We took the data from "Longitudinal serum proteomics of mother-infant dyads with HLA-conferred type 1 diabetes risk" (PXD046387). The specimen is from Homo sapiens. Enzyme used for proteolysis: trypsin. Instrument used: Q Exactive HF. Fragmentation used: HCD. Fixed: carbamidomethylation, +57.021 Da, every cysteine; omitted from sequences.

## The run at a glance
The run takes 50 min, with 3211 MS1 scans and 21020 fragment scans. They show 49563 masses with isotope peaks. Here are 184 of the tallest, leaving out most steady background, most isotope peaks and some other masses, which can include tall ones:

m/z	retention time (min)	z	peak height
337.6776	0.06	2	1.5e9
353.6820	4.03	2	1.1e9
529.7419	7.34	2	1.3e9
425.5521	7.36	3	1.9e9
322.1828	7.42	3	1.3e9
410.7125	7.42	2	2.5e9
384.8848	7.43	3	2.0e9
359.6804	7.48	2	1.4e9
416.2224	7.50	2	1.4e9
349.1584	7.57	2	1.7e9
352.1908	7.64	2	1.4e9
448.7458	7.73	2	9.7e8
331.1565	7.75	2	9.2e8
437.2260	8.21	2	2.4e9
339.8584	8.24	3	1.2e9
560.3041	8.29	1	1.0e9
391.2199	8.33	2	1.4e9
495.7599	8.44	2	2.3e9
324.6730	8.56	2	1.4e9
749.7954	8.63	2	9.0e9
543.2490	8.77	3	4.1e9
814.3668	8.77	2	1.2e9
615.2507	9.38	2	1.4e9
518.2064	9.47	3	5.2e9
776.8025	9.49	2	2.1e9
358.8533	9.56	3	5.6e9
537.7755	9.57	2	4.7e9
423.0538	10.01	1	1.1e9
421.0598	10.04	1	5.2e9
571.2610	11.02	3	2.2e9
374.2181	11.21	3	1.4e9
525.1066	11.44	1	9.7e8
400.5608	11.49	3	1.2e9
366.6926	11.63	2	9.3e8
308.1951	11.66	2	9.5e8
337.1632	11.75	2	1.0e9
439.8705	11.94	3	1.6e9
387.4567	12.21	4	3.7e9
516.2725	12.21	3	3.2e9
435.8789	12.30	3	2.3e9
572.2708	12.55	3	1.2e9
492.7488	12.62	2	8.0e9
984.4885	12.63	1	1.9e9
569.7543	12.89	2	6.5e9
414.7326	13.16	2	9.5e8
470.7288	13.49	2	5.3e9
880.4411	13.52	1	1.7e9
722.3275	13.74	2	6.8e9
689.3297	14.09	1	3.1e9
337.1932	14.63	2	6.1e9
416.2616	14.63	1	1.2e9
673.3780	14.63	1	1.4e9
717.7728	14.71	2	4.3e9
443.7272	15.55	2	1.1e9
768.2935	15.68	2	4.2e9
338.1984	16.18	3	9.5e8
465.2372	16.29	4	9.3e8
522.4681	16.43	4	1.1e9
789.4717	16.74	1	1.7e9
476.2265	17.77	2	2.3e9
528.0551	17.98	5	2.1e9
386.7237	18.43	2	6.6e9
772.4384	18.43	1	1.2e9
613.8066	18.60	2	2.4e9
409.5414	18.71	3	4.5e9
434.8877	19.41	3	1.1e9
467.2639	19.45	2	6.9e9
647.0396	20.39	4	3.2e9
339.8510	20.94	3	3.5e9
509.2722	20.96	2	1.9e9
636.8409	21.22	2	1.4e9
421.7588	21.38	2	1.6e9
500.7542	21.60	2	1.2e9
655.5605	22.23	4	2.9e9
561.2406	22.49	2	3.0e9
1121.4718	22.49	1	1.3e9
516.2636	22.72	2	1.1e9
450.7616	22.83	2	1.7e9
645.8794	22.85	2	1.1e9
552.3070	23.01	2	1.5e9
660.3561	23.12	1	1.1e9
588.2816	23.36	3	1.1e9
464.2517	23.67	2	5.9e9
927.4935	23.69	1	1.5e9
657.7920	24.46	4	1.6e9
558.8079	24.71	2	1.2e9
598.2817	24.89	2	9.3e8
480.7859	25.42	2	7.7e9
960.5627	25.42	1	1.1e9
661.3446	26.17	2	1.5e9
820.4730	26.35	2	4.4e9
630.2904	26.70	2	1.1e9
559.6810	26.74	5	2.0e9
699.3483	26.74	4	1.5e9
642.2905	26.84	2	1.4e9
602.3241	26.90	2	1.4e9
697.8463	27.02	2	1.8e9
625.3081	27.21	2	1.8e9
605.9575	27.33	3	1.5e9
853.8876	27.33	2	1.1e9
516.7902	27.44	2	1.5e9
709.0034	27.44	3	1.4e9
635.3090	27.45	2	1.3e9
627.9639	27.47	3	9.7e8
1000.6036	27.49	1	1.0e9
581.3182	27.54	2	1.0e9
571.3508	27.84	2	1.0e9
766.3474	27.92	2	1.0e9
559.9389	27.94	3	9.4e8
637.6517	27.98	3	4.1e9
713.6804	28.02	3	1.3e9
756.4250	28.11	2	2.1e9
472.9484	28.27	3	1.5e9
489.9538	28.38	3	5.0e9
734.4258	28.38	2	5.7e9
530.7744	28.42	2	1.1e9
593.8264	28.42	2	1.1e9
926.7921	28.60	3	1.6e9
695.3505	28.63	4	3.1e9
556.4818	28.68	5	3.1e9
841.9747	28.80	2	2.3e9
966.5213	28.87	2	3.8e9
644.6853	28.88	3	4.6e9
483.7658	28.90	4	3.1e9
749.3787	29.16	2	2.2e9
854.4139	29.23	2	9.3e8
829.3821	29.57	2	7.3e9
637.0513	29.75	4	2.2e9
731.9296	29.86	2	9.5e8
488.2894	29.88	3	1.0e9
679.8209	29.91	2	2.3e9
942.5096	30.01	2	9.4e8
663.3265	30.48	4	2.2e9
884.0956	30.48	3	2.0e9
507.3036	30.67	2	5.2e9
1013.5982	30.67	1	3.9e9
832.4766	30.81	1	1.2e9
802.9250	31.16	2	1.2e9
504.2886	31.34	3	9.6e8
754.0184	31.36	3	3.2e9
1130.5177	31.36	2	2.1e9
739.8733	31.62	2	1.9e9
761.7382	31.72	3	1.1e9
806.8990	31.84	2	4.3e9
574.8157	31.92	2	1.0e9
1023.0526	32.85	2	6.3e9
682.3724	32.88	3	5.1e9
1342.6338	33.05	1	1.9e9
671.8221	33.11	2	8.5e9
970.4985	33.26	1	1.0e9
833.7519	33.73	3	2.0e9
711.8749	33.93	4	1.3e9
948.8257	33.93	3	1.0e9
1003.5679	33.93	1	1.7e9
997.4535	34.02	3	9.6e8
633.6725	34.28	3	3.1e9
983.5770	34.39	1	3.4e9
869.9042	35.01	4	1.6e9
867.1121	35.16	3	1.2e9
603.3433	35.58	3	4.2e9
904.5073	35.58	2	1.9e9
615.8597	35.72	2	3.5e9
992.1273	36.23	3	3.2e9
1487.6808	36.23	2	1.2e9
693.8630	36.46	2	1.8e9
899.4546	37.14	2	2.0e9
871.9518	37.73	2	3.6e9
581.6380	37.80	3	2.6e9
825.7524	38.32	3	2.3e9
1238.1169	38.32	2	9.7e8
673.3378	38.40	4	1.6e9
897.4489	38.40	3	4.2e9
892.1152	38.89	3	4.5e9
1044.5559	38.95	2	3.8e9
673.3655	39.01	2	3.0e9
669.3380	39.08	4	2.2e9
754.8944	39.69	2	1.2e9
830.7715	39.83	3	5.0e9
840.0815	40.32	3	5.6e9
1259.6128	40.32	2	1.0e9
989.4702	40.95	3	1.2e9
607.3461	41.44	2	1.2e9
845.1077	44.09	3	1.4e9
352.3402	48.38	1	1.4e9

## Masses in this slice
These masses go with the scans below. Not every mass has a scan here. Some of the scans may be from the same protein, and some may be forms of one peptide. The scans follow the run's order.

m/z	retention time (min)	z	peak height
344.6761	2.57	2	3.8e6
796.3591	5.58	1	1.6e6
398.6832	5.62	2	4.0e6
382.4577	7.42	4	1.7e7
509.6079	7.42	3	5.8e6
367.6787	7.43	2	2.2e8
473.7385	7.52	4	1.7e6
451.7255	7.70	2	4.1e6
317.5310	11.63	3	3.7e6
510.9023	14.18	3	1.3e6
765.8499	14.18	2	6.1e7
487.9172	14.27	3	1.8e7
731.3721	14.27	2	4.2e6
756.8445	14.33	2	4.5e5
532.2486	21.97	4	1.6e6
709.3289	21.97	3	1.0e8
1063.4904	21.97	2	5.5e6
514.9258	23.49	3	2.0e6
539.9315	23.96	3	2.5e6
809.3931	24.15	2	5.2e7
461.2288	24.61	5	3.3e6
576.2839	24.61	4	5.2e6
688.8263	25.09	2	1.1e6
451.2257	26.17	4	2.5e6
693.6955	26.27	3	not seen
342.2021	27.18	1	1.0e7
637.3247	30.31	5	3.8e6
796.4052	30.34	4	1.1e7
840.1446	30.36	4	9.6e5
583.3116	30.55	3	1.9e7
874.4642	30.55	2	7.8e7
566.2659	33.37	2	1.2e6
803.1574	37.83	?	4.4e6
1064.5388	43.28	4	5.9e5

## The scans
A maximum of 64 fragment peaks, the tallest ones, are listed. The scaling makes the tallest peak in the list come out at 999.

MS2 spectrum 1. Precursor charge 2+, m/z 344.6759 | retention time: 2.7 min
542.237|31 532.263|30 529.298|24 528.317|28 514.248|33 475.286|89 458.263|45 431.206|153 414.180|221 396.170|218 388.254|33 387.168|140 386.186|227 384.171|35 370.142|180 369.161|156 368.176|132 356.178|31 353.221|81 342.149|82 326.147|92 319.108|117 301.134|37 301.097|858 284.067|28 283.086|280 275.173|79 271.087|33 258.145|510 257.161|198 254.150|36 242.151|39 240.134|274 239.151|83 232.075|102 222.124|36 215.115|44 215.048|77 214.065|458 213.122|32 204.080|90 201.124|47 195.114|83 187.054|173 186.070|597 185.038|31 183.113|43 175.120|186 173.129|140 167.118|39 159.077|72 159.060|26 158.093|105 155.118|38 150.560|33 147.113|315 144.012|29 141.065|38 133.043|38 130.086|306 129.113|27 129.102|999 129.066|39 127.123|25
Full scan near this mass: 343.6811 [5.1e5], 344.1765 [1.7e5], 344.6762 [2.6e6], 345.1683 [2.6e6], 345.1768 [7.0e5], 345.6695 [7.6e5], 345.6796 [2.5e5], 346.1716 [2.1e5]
What each peak is: y1+ (147.113), y3+ (275.173), y4+ (388.254), b2+ (141.065), b3+ (301.097), b4+ (414.180), b6+ (542.237), y1-H2O+ (129.102), y1-NH3+ (130.086), y2-NH3+ (201.124), y3-H2O+ (257.161), y3-NH3+ (258.145), b3-H2O+ (283.086), b4-H2O+ (396.170), a4+ (386.186), int(IGA) (242.151), imm(C(cam)) (133.043)
Peptide call: T[Dehydrated]GCIGAK
How sure: tentative, 45%
Runners-up: none of these - tentative, 55%
From: Large ribosomal subunit protein uL5 (RPL11, P62913), if the peptide is right

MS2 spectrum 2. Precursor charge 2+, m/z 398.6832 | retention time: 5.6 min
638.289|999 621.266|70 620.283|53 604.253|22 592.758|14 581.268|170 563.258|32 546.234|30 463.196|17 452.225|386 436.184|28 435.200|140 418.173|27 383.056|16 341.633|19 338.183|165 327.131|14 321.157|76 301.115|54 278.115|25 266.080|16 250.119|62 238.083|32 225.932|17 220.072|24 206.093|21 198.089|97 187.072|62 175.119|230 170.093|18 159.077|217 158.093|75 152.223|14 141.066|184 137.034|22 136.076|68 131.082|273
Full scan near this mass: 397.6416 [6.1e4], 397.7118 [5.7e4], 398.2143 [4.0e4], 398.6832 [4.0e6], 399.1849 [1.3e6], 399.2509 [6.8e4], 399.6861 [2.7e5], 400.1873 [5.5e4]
What each peak is: y1+ (175.119), y2+ (338.183), y3+ (452.225), y4+ (581.268), y5+ (638.289), b2+ (159.077), y1-NH3+ (158.093), y2-NH3+ (321.157), y3-NH3+ (435.200), y4-H2O+ (563.258), y5-H2O+ (620.283), y5-NH3+ (621.266), b2-H2O+ (141.066), b3-H2O+ (198.089), b4-H2O+ (327.131), a2+ (131.082), int(GE) (187.072), int(NY-CO) (250.119), int(NY) (278.115), int(GEN) (301.115), imm(Y) (136.076)
Peptide call: GTGENYR
How sure: confident, 99%
From: Plasminogen (PLG, P00747)

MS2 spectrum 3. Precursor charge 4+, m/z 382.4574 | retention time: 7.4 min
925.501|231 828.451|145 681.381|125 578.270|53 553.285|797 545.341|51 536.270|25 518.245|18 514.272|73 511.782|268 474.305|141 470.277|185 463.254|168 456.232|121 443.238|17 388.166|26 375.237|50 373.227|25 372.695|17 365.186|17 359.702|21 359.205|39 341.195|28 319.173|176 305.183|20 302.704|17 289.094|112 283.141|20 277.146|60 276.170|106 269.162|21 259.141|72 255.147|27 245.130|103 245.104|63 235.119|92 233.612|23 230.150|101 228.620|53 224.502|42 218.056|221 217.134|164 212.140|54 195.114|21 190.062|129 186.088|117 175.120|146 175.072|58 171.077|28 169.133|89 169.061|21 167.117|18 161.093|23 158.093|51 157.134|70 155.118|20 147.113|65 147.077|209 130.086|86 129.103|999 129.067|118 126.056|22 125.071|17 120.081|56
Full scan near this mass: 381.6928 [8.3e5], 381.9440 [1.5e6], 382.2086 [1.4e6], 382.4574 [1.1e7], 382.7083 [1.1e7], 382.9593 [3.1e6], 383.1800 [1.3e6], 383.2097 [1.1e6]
What each peak is: y1+ (175.120), y3+ (319.173), y4+ (456.232), y4++ (228.620), y5+ (553.285), y5++ (277.146), y6+ (681.381), y6++ (341.195), y7+ (828.451), y8+ (925.501), y8++ (463.254), y9++ (511.782), b2+ (175.072), y1-NH3+ (158.093), a2+ (147.077), int(PP-CO) (167.117), int(PP) (195.114), int(TK-H2O) (212.140), int(PF-CO) (217.134), int(TK) (230.150), int(PH) (235.119), int(PF) (245.130), int(FK) (276.170), int(PFK) (373.227), int(KPPF) (470.277), imm(F) (120.081)
Peptide call: SSTTKPPFKPHGSR
How sure: confident, 99%
From: Histidine-rich glycoprotein (HRG, P04196)

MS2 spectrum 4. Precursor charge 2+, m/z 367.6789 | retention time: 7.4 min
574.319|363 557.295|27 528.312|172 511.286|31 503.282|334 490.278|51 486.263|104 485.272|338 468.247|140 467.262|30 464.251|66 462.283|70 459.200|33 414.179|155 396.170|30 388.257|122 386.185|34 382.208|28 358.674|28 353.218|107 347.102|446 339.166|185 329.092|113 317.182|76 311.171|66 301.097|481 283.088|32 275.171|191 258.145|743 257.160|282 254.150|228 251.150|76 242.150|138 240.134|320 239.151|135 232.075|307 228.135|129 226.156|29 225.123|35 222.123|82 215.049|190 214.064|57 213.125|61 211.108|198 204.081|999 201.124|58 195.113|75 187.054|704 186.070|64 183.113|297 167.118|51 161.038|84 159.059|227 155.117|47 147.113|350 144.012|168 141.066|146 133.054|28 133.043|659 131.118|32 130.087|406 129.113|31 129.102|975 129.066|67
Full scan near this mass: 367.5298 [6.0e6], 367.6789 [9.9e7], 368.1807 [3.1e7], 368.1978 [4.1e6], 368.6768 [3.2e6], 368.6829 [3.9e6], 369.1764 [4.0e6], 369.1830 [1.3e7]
What each peak is: y1+ (147.113), y3+ (275.171), y4+ (388.257), b3+ (347.102), y1-H2O+ (129.102), y1-NH3+ (130.087), y2-NH3+ (201.124), y3-H2O+ (257.160), y3-NH3+ (258.145), b3-H2O+ (329.092), p-H2O++ (358.674), imm(C(cam)) (133.043)
Peptide call: [Formyl]-TGCIGAK
How sure: leaning, 80%
Runners-up: T[Formyl]GCIGAK - doubtful, 10%
From: Large ribosomal subunit protein uL5 (RPL11, P62913)

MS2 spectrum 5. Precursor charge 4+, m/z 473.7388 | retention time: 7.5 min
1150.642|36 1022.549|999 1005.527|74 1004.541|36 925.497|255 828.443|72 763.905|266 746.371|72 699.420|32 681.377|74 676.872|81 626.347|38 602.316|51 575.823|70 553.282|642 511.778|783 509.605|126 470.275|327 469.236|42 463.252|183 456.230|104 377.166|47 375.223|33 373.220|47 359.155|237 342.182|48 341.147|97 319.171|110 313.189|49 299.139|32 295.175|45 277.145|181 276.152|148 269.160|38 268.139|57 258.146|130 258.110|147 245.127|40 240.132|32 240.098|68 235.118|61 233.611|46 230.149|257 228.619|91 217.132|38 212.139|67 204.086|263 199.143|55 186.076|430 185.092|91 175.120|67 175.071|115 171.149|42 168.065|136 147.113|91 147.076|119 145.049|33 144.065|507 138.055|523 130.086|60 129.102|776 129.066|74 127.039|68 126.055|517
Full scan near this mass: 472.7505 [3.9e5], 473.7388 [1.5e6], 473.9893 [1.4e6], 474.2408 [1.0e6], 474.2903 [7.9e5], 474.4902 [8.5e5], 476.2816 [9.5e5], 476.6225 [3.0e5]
What each peak is: y1+ (175.120), y3+ (319.171), y4+ (456.230), y4++ (228.619), y5+ (553.282), y5++ (277.145), y6+ (681.377), y7+ (828.443), y8+ (925.497), y8++ (463.252), y9+ (1022.549), y9++ (511.778), y10+ (1150.642), y10++ (575.823), y11++ (626.347), y12++ (676.872), b2+ (175.071), b4+ (377.166), b6+ (602.316), y2-NH3+ (245.127), y5-H2O++ (268.139), y9-H2O+ (1004.541), y9-NH3+ (1005.527), b3-H2O+ (258.110), b4-H2O+ (359.155), a2+ (147.076), ox HexNAc fragment (138.055), ox HexNAc fragment (144.065), ox HexNAc-2H2O (168.065), ox HexNAc-H2O (186.076), ox HexNAc (204.086), Y0+++ (509.605), Y0++ (763.905), int(TK-H2O) (212.139), int(TK) (230.149), int(PH) (235.118), int(PPF) (342.182), int(PFK) (373.220), int(KPPF) (470.275)
Peptide call: SSTTKPPFKPHGSR with O-linked sugar of composition HexNAc1Hex1 (+365.132 Da) (unlocalised)
How sure: fairly confident, 90%
From: Histidine-rich glycoprotein (HRG, P04196)

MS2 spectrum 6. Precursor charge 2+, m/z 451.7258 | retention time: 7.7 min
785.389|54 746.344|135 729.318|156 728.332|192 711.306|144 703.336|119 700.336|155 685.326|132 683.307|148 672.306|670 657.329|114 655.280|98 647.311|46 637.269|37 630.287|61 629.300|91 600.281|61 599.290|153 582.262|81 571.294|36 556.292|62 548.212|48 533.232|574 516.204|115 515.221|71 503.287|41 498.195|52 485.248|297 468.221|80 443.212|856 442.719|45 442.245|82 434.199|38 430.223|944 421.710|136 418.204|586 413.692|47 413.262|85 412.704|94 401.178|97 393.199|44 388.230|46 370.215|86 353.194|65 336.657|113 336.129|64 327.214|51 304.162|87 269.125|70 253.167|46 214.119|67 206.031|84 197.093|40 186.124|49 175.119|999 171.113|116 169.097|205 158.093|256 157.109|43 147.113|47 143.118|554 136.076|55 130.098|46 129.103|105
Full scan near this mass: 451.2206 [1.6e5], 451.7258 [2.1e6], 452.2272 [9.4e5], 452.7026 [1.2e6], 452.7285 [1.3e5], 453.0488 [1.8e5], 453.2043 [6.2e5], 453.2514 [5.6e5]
What each peak is: y1+ (175.119), y2+ (304.162), y3+ (418.204), y4+ (533.232), b2+ (214.119), b4+ (485.248), b5+ (599.290), b6+ (728.332), y1-H2O+ (157.109), y1-NH3+ (158.093), y3-NH3+ (401.178), y4-H2O+ (515.221), y4-NH3+ (516.204), y5-NH3+ (672.306), y5-NH3++ (336.657), y6-NH3+ (785.389), y6-NH3++ (393.199), b3-NH3+ (353.194), b4-NH3+ (468.221), b5-NH3+ (582.262), b6-NH3+ (711.306), a2+ (186.124), a5+ (571.294), a6+ (700.336), p-H2O++ (442.719), p-NH3++ (443.212)
Peptide call: [Carbamyl]-GIRDNER
How sure: fairly confident, 90%
From: Gelsolin (GSN, P06396)

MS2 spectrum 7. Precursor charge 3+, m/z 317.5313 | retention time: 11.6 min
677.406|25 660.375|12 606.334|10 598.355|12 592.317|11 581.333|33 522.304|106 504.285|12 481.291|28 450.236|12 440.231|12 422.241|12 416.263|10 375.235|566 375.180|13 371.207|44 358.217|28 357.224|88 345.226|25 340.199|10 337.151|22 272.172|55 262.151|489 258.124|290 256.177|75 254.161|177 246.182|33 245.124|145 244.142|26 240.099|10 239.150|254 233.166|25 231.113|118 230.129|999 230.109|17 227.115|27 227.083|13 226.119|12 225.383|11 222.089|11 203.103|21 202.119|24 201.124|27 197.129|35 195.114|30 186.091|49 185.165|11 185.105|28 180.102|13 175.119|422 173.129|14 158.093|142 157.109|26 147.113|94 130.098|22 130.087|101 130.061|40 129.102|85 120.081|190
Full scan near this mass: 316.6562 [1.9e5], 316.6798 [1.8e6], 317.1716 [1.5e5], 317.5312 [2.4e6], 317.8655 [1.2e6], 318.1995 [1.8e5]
What each peak is: y1+ (147.113), y2+ (246.182), y5+ (598.355), b2+ (256.177), b4+ (481.291), b5+ (592.317), y1-H2O+ (129.102), y1-NH3+ (130.087), y5-NH3+ (581.333), b2-NH3+ (239.150), b2-NH3++ (120.081)
Peptide call: VRPQQ[Ammonia-loss]LVK
How sure: leaning, 65%
Runners-up: VRPQ[Ammonia-loss]QLVK - doubtful, 10%; none of these - doubtful, 25%
From: Inter-alpha-trypsin inhibitor heavy chain H4 (ITIH4, Q14624), if the peptide is right

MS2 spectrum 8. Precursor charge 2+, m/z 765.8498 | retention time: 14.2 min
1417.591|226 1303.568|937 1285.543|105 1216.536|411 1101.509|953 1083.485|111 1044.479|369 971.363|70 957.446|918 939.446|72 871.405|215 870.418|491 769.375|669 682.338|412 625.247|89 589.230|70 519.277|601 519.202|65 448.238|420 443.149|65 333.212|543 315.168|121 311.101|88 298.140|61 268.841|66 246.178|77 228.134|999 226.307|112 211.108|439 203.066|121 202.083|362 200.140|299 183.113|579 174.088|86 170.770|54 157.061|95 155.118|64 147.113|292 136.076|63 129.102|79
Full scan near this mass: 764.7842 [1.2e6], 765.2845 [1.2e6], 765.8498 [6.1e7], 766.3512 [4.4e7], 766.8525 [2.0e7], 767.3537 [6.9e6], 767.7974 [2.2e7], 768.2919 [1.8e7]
What each peak is: y1+ (147.113), y2+ (246.178), y3+ (333.212), y4+ (448.238), y5+ (519.277), y6+ (682.338), y7+ (769.375), y8+ (870.418), y9+ (957.446), y10+ (1044.479), y11+ (1101.509), y12+ (1216.536), y13+ (1303.568), y14+ (1417.591), b2+ (228.134), b3+ (315.168), b13+ (1285.543), y1-H2O+ (129.102), y9-H2O+ (939.446), y11-H2O+ (1083.485), b2-NH3+ (211.108), b3-NH3+ (298.140), a2+ (200.140), int(NS-CO) (174.088), int(NS) (202.083), int(SD) (203.066), imm(Y) (136.076)
Peptide call: INSDGSSTSYADSVK
How sure: confident, 99%
From: Immunoglobulin heavy variable 3-74 (IGHV3-74, A0A0B4J1X5)

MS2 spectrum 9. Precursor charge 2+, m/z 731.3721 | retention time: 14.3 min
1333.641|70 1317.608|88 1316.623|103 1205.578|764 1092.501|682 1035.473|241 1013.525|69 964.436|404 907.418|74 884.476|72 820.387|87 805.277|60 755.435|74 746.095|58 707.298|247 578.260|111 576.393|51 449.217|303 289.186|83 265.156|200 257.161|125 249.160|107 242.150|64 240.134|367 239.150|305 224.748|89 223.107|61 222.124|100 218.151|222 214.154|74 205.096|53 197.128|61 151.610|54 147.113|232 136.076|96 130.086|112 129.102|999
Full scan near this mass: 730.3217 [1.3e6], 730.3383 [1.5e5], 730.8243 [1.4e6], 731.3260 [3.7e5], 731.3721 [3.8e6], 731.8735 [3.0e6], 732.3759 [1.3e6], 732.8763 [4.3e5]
What each peak is: y1+ (147.113), y2+ (218.151), y3+ (289.186), y4+ (449.217), y5+ (578.260), y6+ (707.298), y7+ (820.387), y8+ (907.418), y9+ (964.436), y10+ (1035.473), y11+ (1092.501), y12+ (1205.578), y13+ (1333.641), b2+ (257.161), b8+ (755.435), b9+ (884.476), b10+ (1013.525), y1-H2O+ (129.102), y1-NH3+ (130.086), y13-NH3+ (1316.623), b2-H2O+ (239.150), b2-NH3+ (240.134), int(QL-CO) (214.154), int(QL) (242.150)
Peptide call: KQLGAGSIEECAAK
How sure: confident, 99%
From: Plasminogen (PLG, P00747)

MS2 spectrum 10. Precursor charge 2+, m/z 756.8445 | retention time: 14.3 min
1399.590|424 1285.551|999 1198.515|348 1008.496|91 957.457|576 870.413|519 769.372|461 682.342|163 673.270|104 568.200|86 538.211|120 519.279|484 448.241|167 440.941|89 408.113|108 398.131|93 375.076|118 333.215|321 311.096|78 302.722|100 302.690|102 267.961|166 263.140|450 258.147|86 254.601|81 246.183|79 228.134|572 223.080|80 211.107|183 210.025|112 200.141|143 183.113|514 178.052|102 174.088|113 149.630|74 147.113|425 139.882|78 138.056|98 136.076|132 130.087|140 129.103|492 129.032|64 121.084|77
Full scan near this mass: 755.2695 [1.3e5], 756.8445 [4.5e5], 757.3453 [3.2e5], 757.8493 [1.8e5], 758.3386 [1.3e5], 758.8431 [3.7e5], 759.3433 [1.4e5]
Against scan 8, the neutral mass is about 18.01 Da lighter. Recurring here: that scan's y2+, y3+, y4+, y5+, y6+, y7+, y8+ and y9+. Moved by the same mass: that scan's y12+ to 1198.515, y13+ to 1285.551, y14+ to 1399.590.
What each peak is: y1+ (147.113), y2+ (246.183), y3+ (333.215), y4+ (448.241), y5+ (519.279), y6+ (682.342), y7+ (769.372), y8+ (870.413), y9+ (957.457), y12+ (1198.515), y13+ (1285.551), y14+ (1399.590), b2+ (228.134), y1-H2O+ (129.103), y1-NH3+ (130.087), b2-NH3+ (211.107), a2+ (200.141), imm(Y) (136.076)
Peptide call: INSD[Dehydrated]GSSTSYADSVK
How sure: tentative, 60%
Runners-up: INSDGS[Dehydrated]STSYADSVK - doubtful, 25%; none of these - doubtful, 15%
From: Immunoglobulin heavy variable 3-74 (IGHV3-74, A0A0B4J1X5)

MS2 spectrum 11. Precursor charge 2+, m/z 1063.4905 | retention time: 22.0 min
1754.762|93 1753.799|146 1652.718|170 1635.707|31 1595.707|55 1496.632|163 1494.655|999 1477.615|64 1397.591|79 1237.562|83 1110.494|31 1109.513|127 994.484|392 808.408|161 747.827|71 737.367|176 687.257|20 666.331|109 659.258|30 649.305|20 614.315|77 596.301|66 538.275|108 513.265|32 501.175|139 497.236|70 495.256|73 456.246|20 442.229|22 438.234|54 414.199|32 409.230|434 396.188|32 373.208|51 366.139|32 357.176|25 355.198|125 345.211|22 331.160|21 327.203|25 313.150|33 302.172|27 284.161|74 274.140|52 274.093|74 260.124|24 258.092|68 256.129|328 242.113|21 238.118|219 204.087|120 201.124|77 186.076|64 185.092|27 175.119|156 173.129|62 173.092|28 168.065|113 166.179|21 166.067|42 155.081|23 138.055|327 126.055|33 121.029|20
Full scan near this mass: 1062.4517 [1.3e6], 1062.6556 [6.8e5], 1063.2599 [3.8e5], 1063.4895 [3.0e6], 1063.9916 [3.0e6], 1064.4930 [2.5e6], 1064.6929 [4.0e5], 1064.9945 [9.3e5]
What each peak is: y1+ (175.119), y3+ (409.230), y4+ (538.275), y5+ (666.331), y6+ (737.367), y7+ (808.408), y8+ (994.484), y9+ (1109.513), y10+ (1237.562), y11+ (1397.591), y12+ (1494.655), y12++ (747.827), y13+ (1595.707), y14+ (1652.718), b2+ (173.092), b3+ (274.140), b4+ (373.208), y5-NH3+ (649.305), y12-NH3+ (1477.615), y14-NH3+ (1635.707), b2-H2O+ (155.081), b3-H2O+ (256.129), b4-H2O+ (355.198), b5-H2O+ (456.246), b6-H2O+ (513.265), b7-H2O+ (614.315), a4+ (345.211), int(TV-CO) (173.129), int(TV) (201.124), int(TGT-H2O) (242.113), int(PC) (258.092), int(TGT) (260.124), int(TTV-H2O) (284.161), int(TTV) (302.172), int(TGTP) (357.176), int(PCQD) (501.175), int(PCQDW) (687.257)
Peptide call: ATTVTGTPCQDWAAQEPHR
How sure: confident, 99%
From: Plasminogen (PLG, P00747)

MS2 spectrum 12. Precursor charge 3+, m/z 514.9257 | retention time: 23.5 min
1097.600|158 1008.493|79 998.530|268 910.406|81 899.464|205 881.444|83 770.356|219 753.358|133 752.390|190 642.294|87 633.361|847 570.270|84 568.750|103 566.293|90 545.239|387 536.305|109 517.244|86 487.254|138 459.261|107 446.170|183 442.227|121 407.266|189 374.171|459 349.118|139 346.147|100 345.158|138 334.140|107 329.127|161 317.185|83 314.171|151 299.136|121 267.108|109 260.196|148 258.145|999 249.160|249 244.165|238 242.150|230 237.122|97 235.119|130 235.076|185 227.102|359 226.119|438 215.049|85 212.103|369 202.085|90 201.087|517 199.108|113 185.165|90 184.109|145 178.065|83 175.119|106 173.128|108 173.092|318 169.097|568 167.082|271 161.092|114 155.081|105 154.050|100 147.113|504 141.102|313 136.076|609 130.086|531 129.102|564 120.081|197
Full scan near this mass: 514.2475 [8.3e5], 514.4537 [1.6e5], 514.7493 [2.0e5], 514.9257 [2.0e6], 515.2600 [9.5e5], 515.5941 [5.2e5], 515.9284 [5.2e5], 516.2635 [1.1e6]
What each peak is: y1+ (147.113), y2+ (260.196), y3+ (407.266), y4+ (536.305), y5+ (633.361), y5++ (317.185), y7+ (899.464), y8+ (998.530), y9+ (1097.600), b2+ (212.103), b3+ (299.136), b4+ (446.170), b5+ (545.239), b8+ (910.406), b10++ (568.750), b11++ (642.294), y1-H2O+ (129.102), y1-NH3+ (130.086), y7-H2O+ (881.444), a2+ (184.109), a5+ (517.244), int(NSM[Oxidation]) (349.118), int(PEF) (374.171), int(PEFL) (487.254), imm(F) (120.081)
Peptide call: PNSM[Oxidation]VVEHPEFLK
How sure: confident, 99%
From: Gelsolin (GSN, P06396)

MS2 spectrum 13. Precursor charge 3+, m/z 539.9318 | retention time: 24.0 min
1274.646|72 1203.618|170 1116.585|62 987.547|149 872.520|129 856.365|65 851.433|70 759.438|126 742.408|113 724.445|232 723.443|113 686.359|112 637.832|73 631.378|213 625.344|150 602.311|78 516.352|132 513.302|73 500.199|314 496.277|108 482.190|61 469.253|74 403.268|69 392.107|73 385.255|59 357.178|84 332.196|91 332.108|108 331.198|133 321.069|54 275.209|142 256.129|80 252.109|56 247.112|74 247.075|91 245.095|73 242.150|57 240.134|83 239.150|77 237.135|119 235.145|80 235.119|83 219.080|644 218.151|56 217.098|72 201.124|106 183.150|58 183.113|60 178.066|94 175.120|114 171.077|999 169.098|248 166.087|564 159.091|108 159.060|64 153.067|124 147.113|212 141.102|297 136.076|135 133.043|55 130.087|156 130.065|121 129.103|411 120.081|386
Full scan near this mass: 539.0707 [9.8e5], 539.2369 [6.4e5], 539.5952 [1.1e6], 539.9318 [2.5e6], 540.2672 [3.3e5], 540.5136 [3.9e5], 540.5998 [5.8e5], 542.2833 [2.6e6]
What each peak is: y1+ (147.113), y2+ (275.209), y3+ (403.268), y4+ (516.352), y5+ (631.378), y6+ (759.438), y7+ (872.520), y8+ (987.547), y9+ (1116.585), y10+ (1203.618), y10++ (602.311), y11+ (1274.646), y11++ (637.832), y12++ (686.359), b2+ (247.075), y1-H2O+ (129.103), y1-NH3+ (130.087), y3-H2O+ (385.255), y6-NH3+ (742.408), a2+ (219.080), int(PAS) (256.129), int(SED) (332.108), int(DLQ) (357.178), int(PASED) (500.199)
Peptide call: DMPASEDLQDLQKK
How sure: confident, 99%
From: Selenoprotein P (SELENOP, P49908)

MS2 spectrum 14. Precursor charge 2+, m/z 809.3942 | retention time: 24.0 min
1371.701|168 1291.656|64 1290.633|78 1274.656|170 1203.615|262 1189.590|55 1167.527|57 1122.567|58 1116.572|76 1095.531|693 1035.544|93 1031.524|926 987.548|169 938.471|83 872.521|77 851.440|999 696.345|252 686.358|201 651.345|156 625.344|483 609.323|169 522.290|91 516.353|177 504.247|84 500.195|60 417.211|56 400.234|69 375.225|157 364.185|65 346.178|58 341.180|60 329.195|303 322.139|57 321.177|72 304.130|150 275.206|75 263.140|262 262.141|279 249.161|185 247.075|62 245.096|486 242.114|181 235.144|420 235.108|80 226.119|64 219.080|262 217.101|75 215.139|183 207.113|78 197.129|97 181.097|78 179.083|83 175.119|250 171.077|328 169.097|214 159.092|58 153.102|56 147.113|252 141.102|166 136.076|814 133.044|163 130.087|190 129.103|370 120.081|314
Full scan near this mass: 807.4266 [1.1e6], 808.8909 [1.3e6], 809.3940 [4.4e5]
Same neutral mass as scan 13, at another charge and at about the same time. The peaks in common include that scan's y2+, y4+, y7+, y8+, y9+, y10+, y11+ and y12++.
What each peak is: y1+ (147.113), y2+ (275.206), y4+ (516.353), y7+ (872.521), y8+ (987.548), y9+ (1116.572), y10+ (1203.615), y11+ (1274.656), y12+ (1371.701), y12++ (686.358), b2+ (247.075), y1-H2O+ (129.103), y1-NH3+ (130.087), a2+ (219.080)
Peptide call: DMPASEDLQDLQKK
How sure: confident, 99%
From: Selenoprotein P (SELENOP, P49908)
Probably mixed in: YVTSAPM[Oxidation]PEPQAPGR, charge 2, m/z 808.89; its peaks: y1+ (175.119), b2+ (263.140), y3+ (329.195), b3+ (364.185), y6+ (625.344), y8+ (851.440)

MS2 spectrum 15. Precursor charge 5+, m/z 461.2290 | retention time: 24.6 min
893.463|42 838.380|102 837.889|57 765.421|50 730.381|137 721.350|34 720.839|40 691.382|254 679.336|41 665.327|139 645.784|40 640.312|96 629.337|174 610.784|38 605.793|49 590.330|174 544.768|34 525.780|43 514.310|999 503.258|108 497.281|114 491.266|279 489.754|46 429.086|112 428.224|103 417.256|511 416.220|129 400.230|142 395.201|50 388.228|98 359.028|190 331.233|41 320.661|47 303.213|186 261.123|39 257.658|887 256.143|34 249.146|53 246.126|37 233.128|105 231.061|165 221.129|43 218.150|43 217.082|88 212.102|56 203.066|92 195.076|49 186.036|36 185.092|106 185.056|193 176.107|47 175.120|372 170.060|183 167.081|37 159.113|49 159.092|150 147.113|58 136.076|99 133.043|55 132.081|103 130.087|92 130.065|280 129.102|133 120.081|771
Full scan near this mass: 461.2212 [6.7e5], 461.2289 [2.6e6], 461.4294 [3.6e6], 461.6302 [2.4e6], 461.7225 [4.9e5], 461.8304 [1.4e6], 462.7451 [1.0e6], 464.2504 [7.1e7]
What each peak is: y1+ (175.120), y2+ (303.213), y3+ (417.256), y4+ (514.310), y4++ (257.658), y5+ (629.337), y6+ (730.381), y7++ (416.220), b2+ (212.102), b8++ (489.754), y3-NH3+ (400.230), y4-NH3+ (497.281), y4-NH3++ (249.146), b2-NH3+ (195.076), int(TD) (217.082), imm(F) (120.081), imm(C(cam)) (133.043), imm(W) (159.092)
Peptide call: NPDRELRPWCFTTDPNKR
How sure: confident, 99%
From: Plasminogen (PLG, P00747)

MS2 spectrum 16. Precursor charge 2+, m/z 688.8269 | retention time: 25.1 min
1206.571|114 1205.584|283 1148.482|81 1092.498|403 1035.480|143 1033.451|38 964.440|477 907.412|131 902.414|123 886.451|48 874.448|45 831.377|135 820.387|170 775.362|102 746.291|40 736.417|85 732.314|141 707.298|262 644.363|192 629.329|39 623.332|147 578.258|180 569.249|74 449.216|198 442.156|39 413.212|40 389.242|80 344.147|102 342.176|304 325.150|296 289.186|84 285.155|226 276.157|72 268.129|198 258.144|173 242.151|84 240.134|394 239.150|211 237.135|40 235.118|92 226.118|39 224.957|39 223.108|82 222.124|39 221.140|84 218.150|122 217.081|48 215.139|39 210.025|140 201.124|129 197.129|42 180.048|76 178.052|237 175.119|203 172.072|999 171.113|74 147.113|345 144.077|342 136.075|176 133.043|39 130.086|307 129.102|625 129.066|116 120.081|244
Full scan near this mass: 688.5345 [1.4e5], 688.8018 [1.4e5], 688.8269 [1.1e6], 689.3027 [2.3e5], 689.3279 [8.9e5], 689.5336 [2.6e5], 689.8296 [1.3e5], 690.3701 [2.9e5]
Relative to scan 9, the neutral mass is about 85.09 Da lighter. Shared peaks include scan 9's y5+, y6+, y7+, y8+, y9+, y10+, y11+ and y12+. Shifted by that mass: scan 9's b2+ to 172.072 (b1+ here).
What each peak is: y1+ (147.113), y2+ (218.150), y3+ (289.186), y4+ (449.216), y5+ (578.258), y6+ (707.298), y7+ (820.387), y8+ (907.412), y9+ (964.440), y10+ (1035.480), y11+ (1092.498), y12+ (1205.584), b1+ (172.072), b2+ (285.155), b3+ (342.176), b4+ (413.212), y1-H2O+ (129.102), y1-NH3+ (130.086), y2-NH3+ (201.124), b2-NH3+ (268.129), b3-NH3+ (325.150), a1+ (144.077), int(GA) (129.066), int(LG) (171.113), int(GSI-H2O) (240.134), int(LGA) (242.151), int(GSI) (258.144), imm(C(cam)) (133.043)
Peptide call: [Carbamyl]-QLGAGSIEECAAK
How sure: fairly confident, 90%
From: Plasminogen (PLG, P00747)

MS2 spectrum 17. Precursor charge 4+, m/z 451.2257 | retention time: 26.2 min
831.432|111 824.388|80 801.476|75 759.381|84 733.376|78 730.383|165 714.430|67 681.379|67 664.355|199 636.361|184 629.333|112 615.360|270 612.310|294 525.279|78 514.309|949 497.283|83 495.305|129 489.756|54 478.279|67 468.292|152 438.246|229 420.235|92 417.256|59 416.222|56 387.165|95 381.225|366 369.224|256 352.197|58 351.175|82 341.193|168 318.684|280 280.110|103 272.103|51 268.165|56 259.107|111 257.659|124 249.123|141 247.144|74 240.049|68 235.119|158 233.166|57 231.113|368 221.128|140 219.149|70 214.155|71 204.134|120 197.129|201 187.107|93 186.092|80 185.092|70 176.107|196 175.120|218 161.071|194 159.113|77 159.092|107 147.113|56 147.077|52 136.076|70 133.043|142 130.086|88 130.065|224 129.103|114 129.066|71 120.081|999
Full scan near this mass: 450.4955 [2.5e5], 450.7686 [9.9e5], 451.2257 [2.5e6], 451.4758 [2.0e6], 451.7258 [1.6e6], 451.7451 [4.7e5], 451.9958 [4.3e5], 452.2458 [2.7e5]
Relative to scan 15, this peptide measures about 500.23 Da lighter. The peaks in common include scan 15's y1+, y3+, y4+, y4++, y5+, y6+ and y7++.
What each peak is: y1+ (175.120), y3+ (417.256), y4+ (514.309), y4++ (257.659), y5+ (629.333), y6+ (730.383), y7+ (831.432), y7++ (416.222), y8++ (489.756), b3+ (381.225), b4+ (478.279), b5+ (664.355), b6+ (824.388), y4-NH3+ (497.283), y5-NH3+ (612.310), a2+ (197.129), a5+ (636.361), int(FT-CO) (221.128), int(FT-H2O) (231.113), int(FT) (249.123), imm(F) (120.081), imm(C(cam)) (133.043), imm(W) (159.092)
Peptide call: [Glu->pyro-Glu]-ELRPWCFTTDPNKR
How sure: leaning, 70%
Runners-up: none of these - doubtful, 30%
From: Plasminogen (PLG, P00747), if the peptide is right

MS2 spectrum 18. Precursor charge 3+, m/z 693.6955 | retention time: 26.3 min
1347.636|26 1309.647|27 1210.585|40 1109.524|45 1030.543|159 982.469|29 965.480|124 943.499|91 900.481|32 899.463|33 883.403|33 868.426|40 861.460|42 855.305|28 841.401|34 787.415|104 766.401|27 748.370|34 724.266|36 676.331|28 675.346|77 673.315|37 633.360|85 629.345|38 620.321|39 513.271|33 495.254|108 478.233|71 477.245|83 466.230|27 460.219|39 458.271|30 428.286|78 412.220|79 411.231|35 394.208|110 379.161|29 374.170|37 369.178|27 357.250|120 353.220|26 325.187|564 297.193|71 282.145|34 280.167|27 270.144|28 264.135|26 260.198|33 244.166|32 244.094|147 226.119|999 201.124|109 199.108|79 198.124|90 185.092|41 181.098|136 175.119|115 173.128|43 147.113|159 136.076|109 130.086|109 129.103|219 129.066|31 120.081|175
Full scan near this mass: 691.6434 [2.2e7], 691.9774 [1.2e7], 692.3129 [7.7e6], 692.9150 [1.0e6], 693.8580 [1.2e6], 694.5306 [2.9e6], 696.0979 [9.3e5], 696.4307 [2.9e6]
Against scan 12, the neutral mass is about 536.31 Da heavier. The peaks in common include that scan's y1+, y2+, y5+ and y7+. Shifted by that mass: that scan's b4+ to 982.469 (b9+ here).
What each peak is: y1+ (147.113), y2+ (260.198), y5+ (633.360), y7+ (899.463), b9+ (982.469), b12+ (1309.647), y1-H2O+ (129.103), y1-NH3+ (130.086), imm(F) (120.081)
Peptide call: VPEARPNSMVVEHPEFLK
How sure: fairly confident, 90%
From: Gelsolin (GSN, P06396)

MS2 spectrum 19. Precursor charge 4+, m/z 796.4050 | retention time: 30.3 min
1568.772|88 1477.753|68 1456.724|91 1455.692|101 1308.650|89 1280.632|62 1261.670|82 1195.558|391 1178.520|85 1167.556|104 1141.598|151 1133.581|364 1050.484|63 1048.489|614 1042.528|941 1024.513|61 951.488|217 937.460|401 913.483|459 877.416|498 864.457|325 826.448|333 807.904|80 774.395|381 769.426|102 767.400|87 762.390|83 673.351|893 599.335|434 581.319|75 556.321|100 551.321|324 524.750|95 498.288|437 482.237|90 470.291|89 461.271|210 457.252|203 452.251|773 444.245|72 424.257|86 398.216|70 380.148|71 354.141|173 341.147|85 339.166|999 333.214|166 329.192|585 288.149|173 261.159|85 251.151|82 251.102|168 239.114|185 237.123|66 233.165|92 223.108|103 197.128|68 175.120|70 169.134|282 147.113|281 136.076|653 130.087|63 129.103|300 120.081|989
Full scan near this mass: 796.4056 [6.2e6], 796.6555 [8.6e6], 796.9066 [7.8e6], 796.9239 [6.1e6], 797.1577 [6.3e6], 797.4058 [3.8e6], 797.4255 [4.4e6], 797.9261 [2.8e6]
What each peak is: y1+ (147.113), y3+ (333.214), y4+ (461.271), y6+ (673.351), y7+ (774.395), y8+ (937.460), y10+ (1133.581), y11+ (1261.670), y13+ (1477.753), y14++ (807.904), y15++ (864.457), b2+ (288.149), b4+ (498.288), b5+ (599.335), b6+ (762.390), b7+ (877.416), b9+ (1048.489), b9++ (524.750), b10+ (1195.558), b11+ (1308.650), b12+ (1455.692), b13+ (1568.772), y1-H2O+ (129.103), y1-NH3+ (130.087), y4-NH3+ (444.245), b5-H2O+ (581.319), b10-NH3+ (1178.520), a4+ (470.291), a10+ (1167.556), int(PV-CO) (169.134), int(PV) (197.128), int(FL-CO) (233.165), int(HT) (239.114), int(IH) (251.151), int(FL) (261.159), int(PDQ) (341.147), int(HTD) (354.141), int(TYD) (380.148), int(FIH) (398.216), int(HTDK) (482.237), imm(F) (120.081), imm(Y) (136.076)
Peptide call: RMPITYDNGFLFIHTDKPVYTPDQSVK
How sure: confident, 99%
From: Complement C5 (C5, P01031)

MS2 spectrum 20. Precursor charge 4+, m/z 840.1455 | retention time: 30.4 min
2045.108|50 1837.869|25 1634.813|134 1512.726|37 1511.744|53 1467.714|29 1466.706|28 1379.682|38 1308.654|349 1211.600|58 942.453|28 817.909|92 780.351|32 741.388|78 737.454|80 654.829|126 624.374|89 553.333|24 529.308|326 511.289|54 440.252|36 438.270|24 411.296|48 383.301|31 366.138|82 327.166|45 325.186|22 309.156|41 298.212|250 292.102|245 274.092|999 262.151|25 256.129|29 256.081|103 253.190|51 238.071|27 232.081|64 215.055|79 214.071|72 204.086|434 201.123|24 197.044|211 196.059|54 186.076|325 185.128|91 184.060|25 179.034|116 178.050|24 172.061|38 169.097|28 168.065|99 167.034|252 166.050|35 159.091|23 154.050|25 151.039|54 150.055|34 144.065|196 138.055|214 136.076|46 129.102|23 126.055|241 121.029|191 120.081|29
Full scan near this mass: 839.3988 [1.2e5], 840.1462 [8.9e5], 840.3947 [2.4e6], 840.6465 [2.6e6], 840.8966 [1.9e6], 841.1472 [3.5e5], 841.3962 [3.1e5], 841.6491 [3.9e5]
What each peak is: y2+ (262.151), y5+ (529.308), y7+ (741.388), y12+ (1211.600), y13+ (1308.654), y13++ (654.829), y14+ (1379.682), y17+ (1634.813), y17++ (817.909), b2+ (185.128), b3+ (298.212), b4+ (411.296), b8+ (737.454), a4+ (383.301), ox HexNAc fragment (138.055), ox HexNAc fragment (144.065), ox HexNAc-2H2O (168.065), ox HexNAc-H2O (186.076), ox HexNAc (204.086), ox NeuAc-H2O (274.092), ox NeuAc (292.102), ox HexHexNAc (366.138), Y0+ (2045.108), int(PA) (169.097), int(PAS) (256.129), int(PASA) (327.166)
Peptide call: LAILPASAPPATSNPDPAVSR with O-linked sugar of composition HexNAc2Hex2NeuAc2 (+1312.455 Da) (unlocalised)
How sure: fairly confident, 90%
From: Inter-alpha-trypsin inhibitor heavy chain H4 (ITIH4, Q14624)

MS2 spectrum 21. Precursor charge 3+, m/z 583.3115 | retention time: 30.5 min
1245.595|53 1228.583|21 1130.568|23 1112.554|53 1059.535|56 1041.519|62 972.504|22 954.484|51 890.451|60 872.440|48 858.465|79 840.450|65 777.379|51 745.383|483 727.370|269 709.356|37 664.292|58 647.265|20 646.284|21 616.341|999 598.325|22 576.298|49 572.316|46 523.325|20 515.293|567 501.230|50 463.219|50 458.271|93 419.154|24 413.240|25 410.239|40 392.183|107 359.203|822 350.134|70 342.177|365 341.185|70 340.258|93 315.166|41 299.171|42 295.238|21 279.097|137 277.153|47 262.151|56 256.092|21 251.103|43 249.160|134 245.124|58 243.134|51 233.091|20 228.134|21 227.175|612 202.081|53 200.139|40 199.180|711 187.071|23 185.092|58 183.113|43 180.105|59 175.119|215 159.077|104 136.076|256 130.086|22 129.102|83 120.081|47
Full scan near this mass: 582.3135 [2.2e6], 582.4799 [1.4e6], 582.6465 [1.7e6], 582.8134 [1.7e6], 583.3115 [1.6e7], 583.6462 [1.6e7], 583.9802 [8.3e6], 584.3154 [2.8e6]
What each peak is: y1+ (175.119), y2+ (262.151), y3+ (359.203), y3++ (180.105), y4+ (458.271), y5+ (515.293), y6+ (616.341), y7+ (745.383), y8+ (858.465), y9+ (972.504), y10+ (1059.535), y11+ (1130.568), y12+ (1245.595), b2+ (227.175), b3+ (340.258), b8+ (890.451), y2-NH3+ (245.124), y3-NH3+ (342.177), y6-H2O+ (598.325), y7-H2O+ (727.370), y8-H2O+ (840.450), y10-H2O+ (1041.519), y12-NH3+ (1228.583), b8-H2O+ (872.440), a2+ (199.180), int(AS) (159.077), int(PS) (185.092), int(DA) (187.071), int(NL-CO) (200.139), int(SN) (202.081), int(NL) (228.134), int(LE) (243.134), int(IY-CO) (249.160), int(YD-CO) (251.103), int(IY) (277.153), int(YD) (279.097), int(SNL) (315.166), int(YDA) (350.134), int(IYD) (392.183), int(IYDA) (463.219), imm(Y) (136.076)
Peptide call: LLIYDASNLETGVPSR
How sure: confident, 99%
From: Immunoglobulin kappa variable 1-33 (IGKV1-33, P01594)

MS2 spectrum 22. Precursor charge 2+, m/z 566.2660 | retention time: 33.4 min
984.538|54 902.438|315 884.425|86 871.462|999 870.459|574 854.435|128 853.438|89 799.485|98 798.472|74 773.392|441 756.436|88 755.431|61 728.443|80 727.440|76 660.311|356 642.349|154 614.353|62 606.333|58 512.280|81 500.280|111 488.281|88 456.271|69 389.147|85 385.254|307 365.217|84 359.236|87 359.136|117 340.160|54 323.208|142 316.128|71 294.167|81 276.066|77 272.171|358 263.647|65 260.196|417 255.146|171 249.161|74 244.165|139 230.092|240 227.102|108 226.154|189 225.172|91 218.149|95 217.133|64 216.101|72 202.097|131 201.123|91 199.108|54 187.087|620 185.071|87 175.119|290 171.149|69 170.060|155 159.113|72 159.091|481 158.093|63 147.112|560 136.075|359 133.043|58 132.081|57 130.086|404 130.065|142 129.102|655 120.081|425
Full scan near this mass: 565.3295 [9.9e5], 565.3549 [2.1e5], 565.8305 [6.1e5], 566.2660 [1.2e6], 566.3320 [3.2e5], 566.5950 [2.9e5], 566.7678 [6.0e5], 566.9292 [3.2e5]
What each peak is: y1+ (175.119), y2+ (272.171), y3+ (385.254), y4+ (500.280), y5+ (660.311), y6+ (773.392), y7+ (902.438), b1+ (230.092), b2+ (359.136), y1-NH3+ (158.093), y2-NH3+ (255.146), y7-H2O+ (884.425), a1+ (202.097), int(LCD) (389.147), imm(C(cam)) (133.043), imm(W) (159.091)
Peptide call: [Carbamyl]-WELCDIPR
How sure: fairly confident, 90%
From: Plasminogen (PLG, P00747)

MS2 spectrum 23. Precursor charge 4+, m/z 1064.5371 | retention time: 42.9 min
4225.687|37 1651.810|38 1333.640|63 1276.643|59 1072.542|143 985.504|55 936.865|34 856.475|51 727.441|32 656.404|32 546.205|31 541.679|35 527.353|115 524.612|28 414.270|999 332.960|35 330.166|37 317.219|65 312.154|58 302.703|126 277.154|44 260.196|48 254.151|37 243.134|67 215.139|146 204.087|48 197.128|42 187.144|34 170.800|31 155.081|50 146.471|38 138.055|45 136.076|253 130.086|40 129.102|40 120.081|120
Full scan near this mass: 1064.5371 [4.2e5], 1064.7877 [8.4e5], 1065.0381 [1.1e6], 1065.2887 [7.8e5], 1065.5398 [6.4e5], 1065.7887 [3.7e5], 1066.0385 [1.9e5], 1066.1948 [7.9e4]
What each peak is: y2+ (260.196), y3+ (317.219), y4+ (414.270), y5+ (527.353), y6+ (656.404), y7+ (727.441), y8+ (856.475), y9+ (985.504), y10+ (1072.542), y12+ (1276.643), y13+ (1333.640), b2+ (243.134), b3+ (330.166), y1-H2O+ (129.102), y1-NH3+ (130.086), b3-H2O+ (312.154), a2+ (215.139), int(PG) (155.081), int(YL) (277.154), imm(F) (120.081), imm(Y) (136.076)
Peptide call: ELSYYSLEDLNNKYLYIAVTVIESTGGFSEEAEIPGIK
How sure: fairly confident, 90%
From: Complement C5 (C5, P01031)

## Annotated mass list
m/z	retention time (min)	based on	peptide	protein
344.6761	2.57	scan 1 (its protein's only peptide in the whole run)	T[Dehydrated]GCIGAK (only a guess)	RPL11, if the peptide is right (rests on one peptide)
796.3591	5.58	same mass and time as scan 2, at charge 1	GTGENYR	PLG
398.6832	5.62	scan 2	GTGENYR	PLG
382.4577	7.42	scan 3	SSTTKPPFKPHGSR	HRG
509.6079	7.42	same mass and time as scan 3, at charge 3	SSTTKPPFKPHGSR	HRG
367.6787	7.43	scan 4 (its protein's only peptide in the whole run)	[Formyl]-TGCIGAK (site uncertain)	RPL11 (rests on one peptide)
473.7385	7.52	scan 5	SSTTKPPFKPHGSR with O-linked sugar of composition HexNAc1Hex1 (+365.132 Da); the site is not settled	HRG
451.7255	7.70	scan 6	[Carbamyl]-GIRDNER	GSN
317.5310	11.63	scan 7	VRPQQ[Ammonia-loss]LVK (uncertain)	ITIH4, if the peptide is right
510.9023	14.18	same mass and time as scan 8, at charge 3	INSDGSSTSYADSVK	IGHV3-74
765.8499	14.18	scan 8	INSDGSSTSYADSVK	IGHV3-74
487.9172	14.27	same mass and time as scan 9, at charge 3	KQLGAGSIEECAAK	PLG
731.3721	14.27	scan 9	KQLGAGSIEECAAK	PLG
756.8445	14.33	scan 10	INSD[Dehydrated]GSSTSYADSVK (site uncertain)	IGHV3-74
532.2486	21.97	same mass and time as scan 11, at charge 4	ATTVTGTPCQDWAAQEPHR	PLG
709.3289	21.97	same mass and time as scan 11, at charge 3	ATTVTGTPCQDWAAQEPHR	PLG
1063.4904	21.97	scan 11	ATTVTGTPCQDWAAQEPHR	PLG
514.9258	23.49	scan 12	PNSM[Oxidation]VVEHPEFLK	GSN
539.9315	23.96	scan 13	DMPASEDLQDLQKK	SELENOP
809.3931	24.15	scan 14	DMPASEDLQDLQKK	SELENOP
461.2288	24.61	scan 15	NPDRELRPWCFTTDPNKR	PLG
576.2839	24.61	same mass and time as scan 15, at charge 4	NPDRELRPWCFTTDPNKR	PLG
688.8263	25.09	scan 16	[Carbamyl]-QLGAGSIEECAAK	PLG
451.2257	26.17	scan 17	[Glu->pyro-Glu]-ELRPWCFTTDPNKR (uncertain)	PLG, if the peptide is right
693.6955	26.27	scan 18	VPEARPNSMVVEHPEFLK	GSN
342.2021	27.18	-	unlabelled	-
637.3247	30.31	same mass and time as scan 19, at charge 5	RMPITYDNGFLFIHTDKPVYTPDQSVK	C5
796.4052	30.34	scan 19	RMPITYDNGFLFIHTDKPVYTPDQSVK	C5
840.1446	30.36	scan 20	LAILPASAPPATSNPDPAVSR and O-linked sugar of composition HexNAc2Hex2NeuAc2 (+1312.455 Da), position not fixed by the fragments	ITIH4
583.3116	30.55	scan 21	LLIYDASNLETGVPSR	IGKV1-33
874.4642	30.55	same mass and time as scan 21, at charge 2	LLIYDASNLETGVPSR	IGKV1-33
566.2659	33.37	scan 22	[Carbamyl]-WELCDIPR	PLG
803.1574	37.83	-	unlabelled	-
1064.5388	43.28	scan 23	ELSYYSLEDLNNKYLYIAVTVIESTGGFSEEAEIPGIK	C5

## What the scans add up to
- Scans 2, 9, 11, 15, 16 and 22: 6 peptides of Plasminogen (PLG, P00747). These scans cover residues 39-52, 236-261, 278-284 and 494-512 of its 810 residues. Scan 17 may belong here too.
- Scans 6, 12 and 18: 3 peptides of Gelsolin (GSN, P06396). These scans cover residues 44-61 and 246-252 of its 782 residues.
- Scans 19 and 23: 2 peptides of Complement C5 (C5, P01031). These scans cover residues 116-142 and 309-346 of its 1676 residues.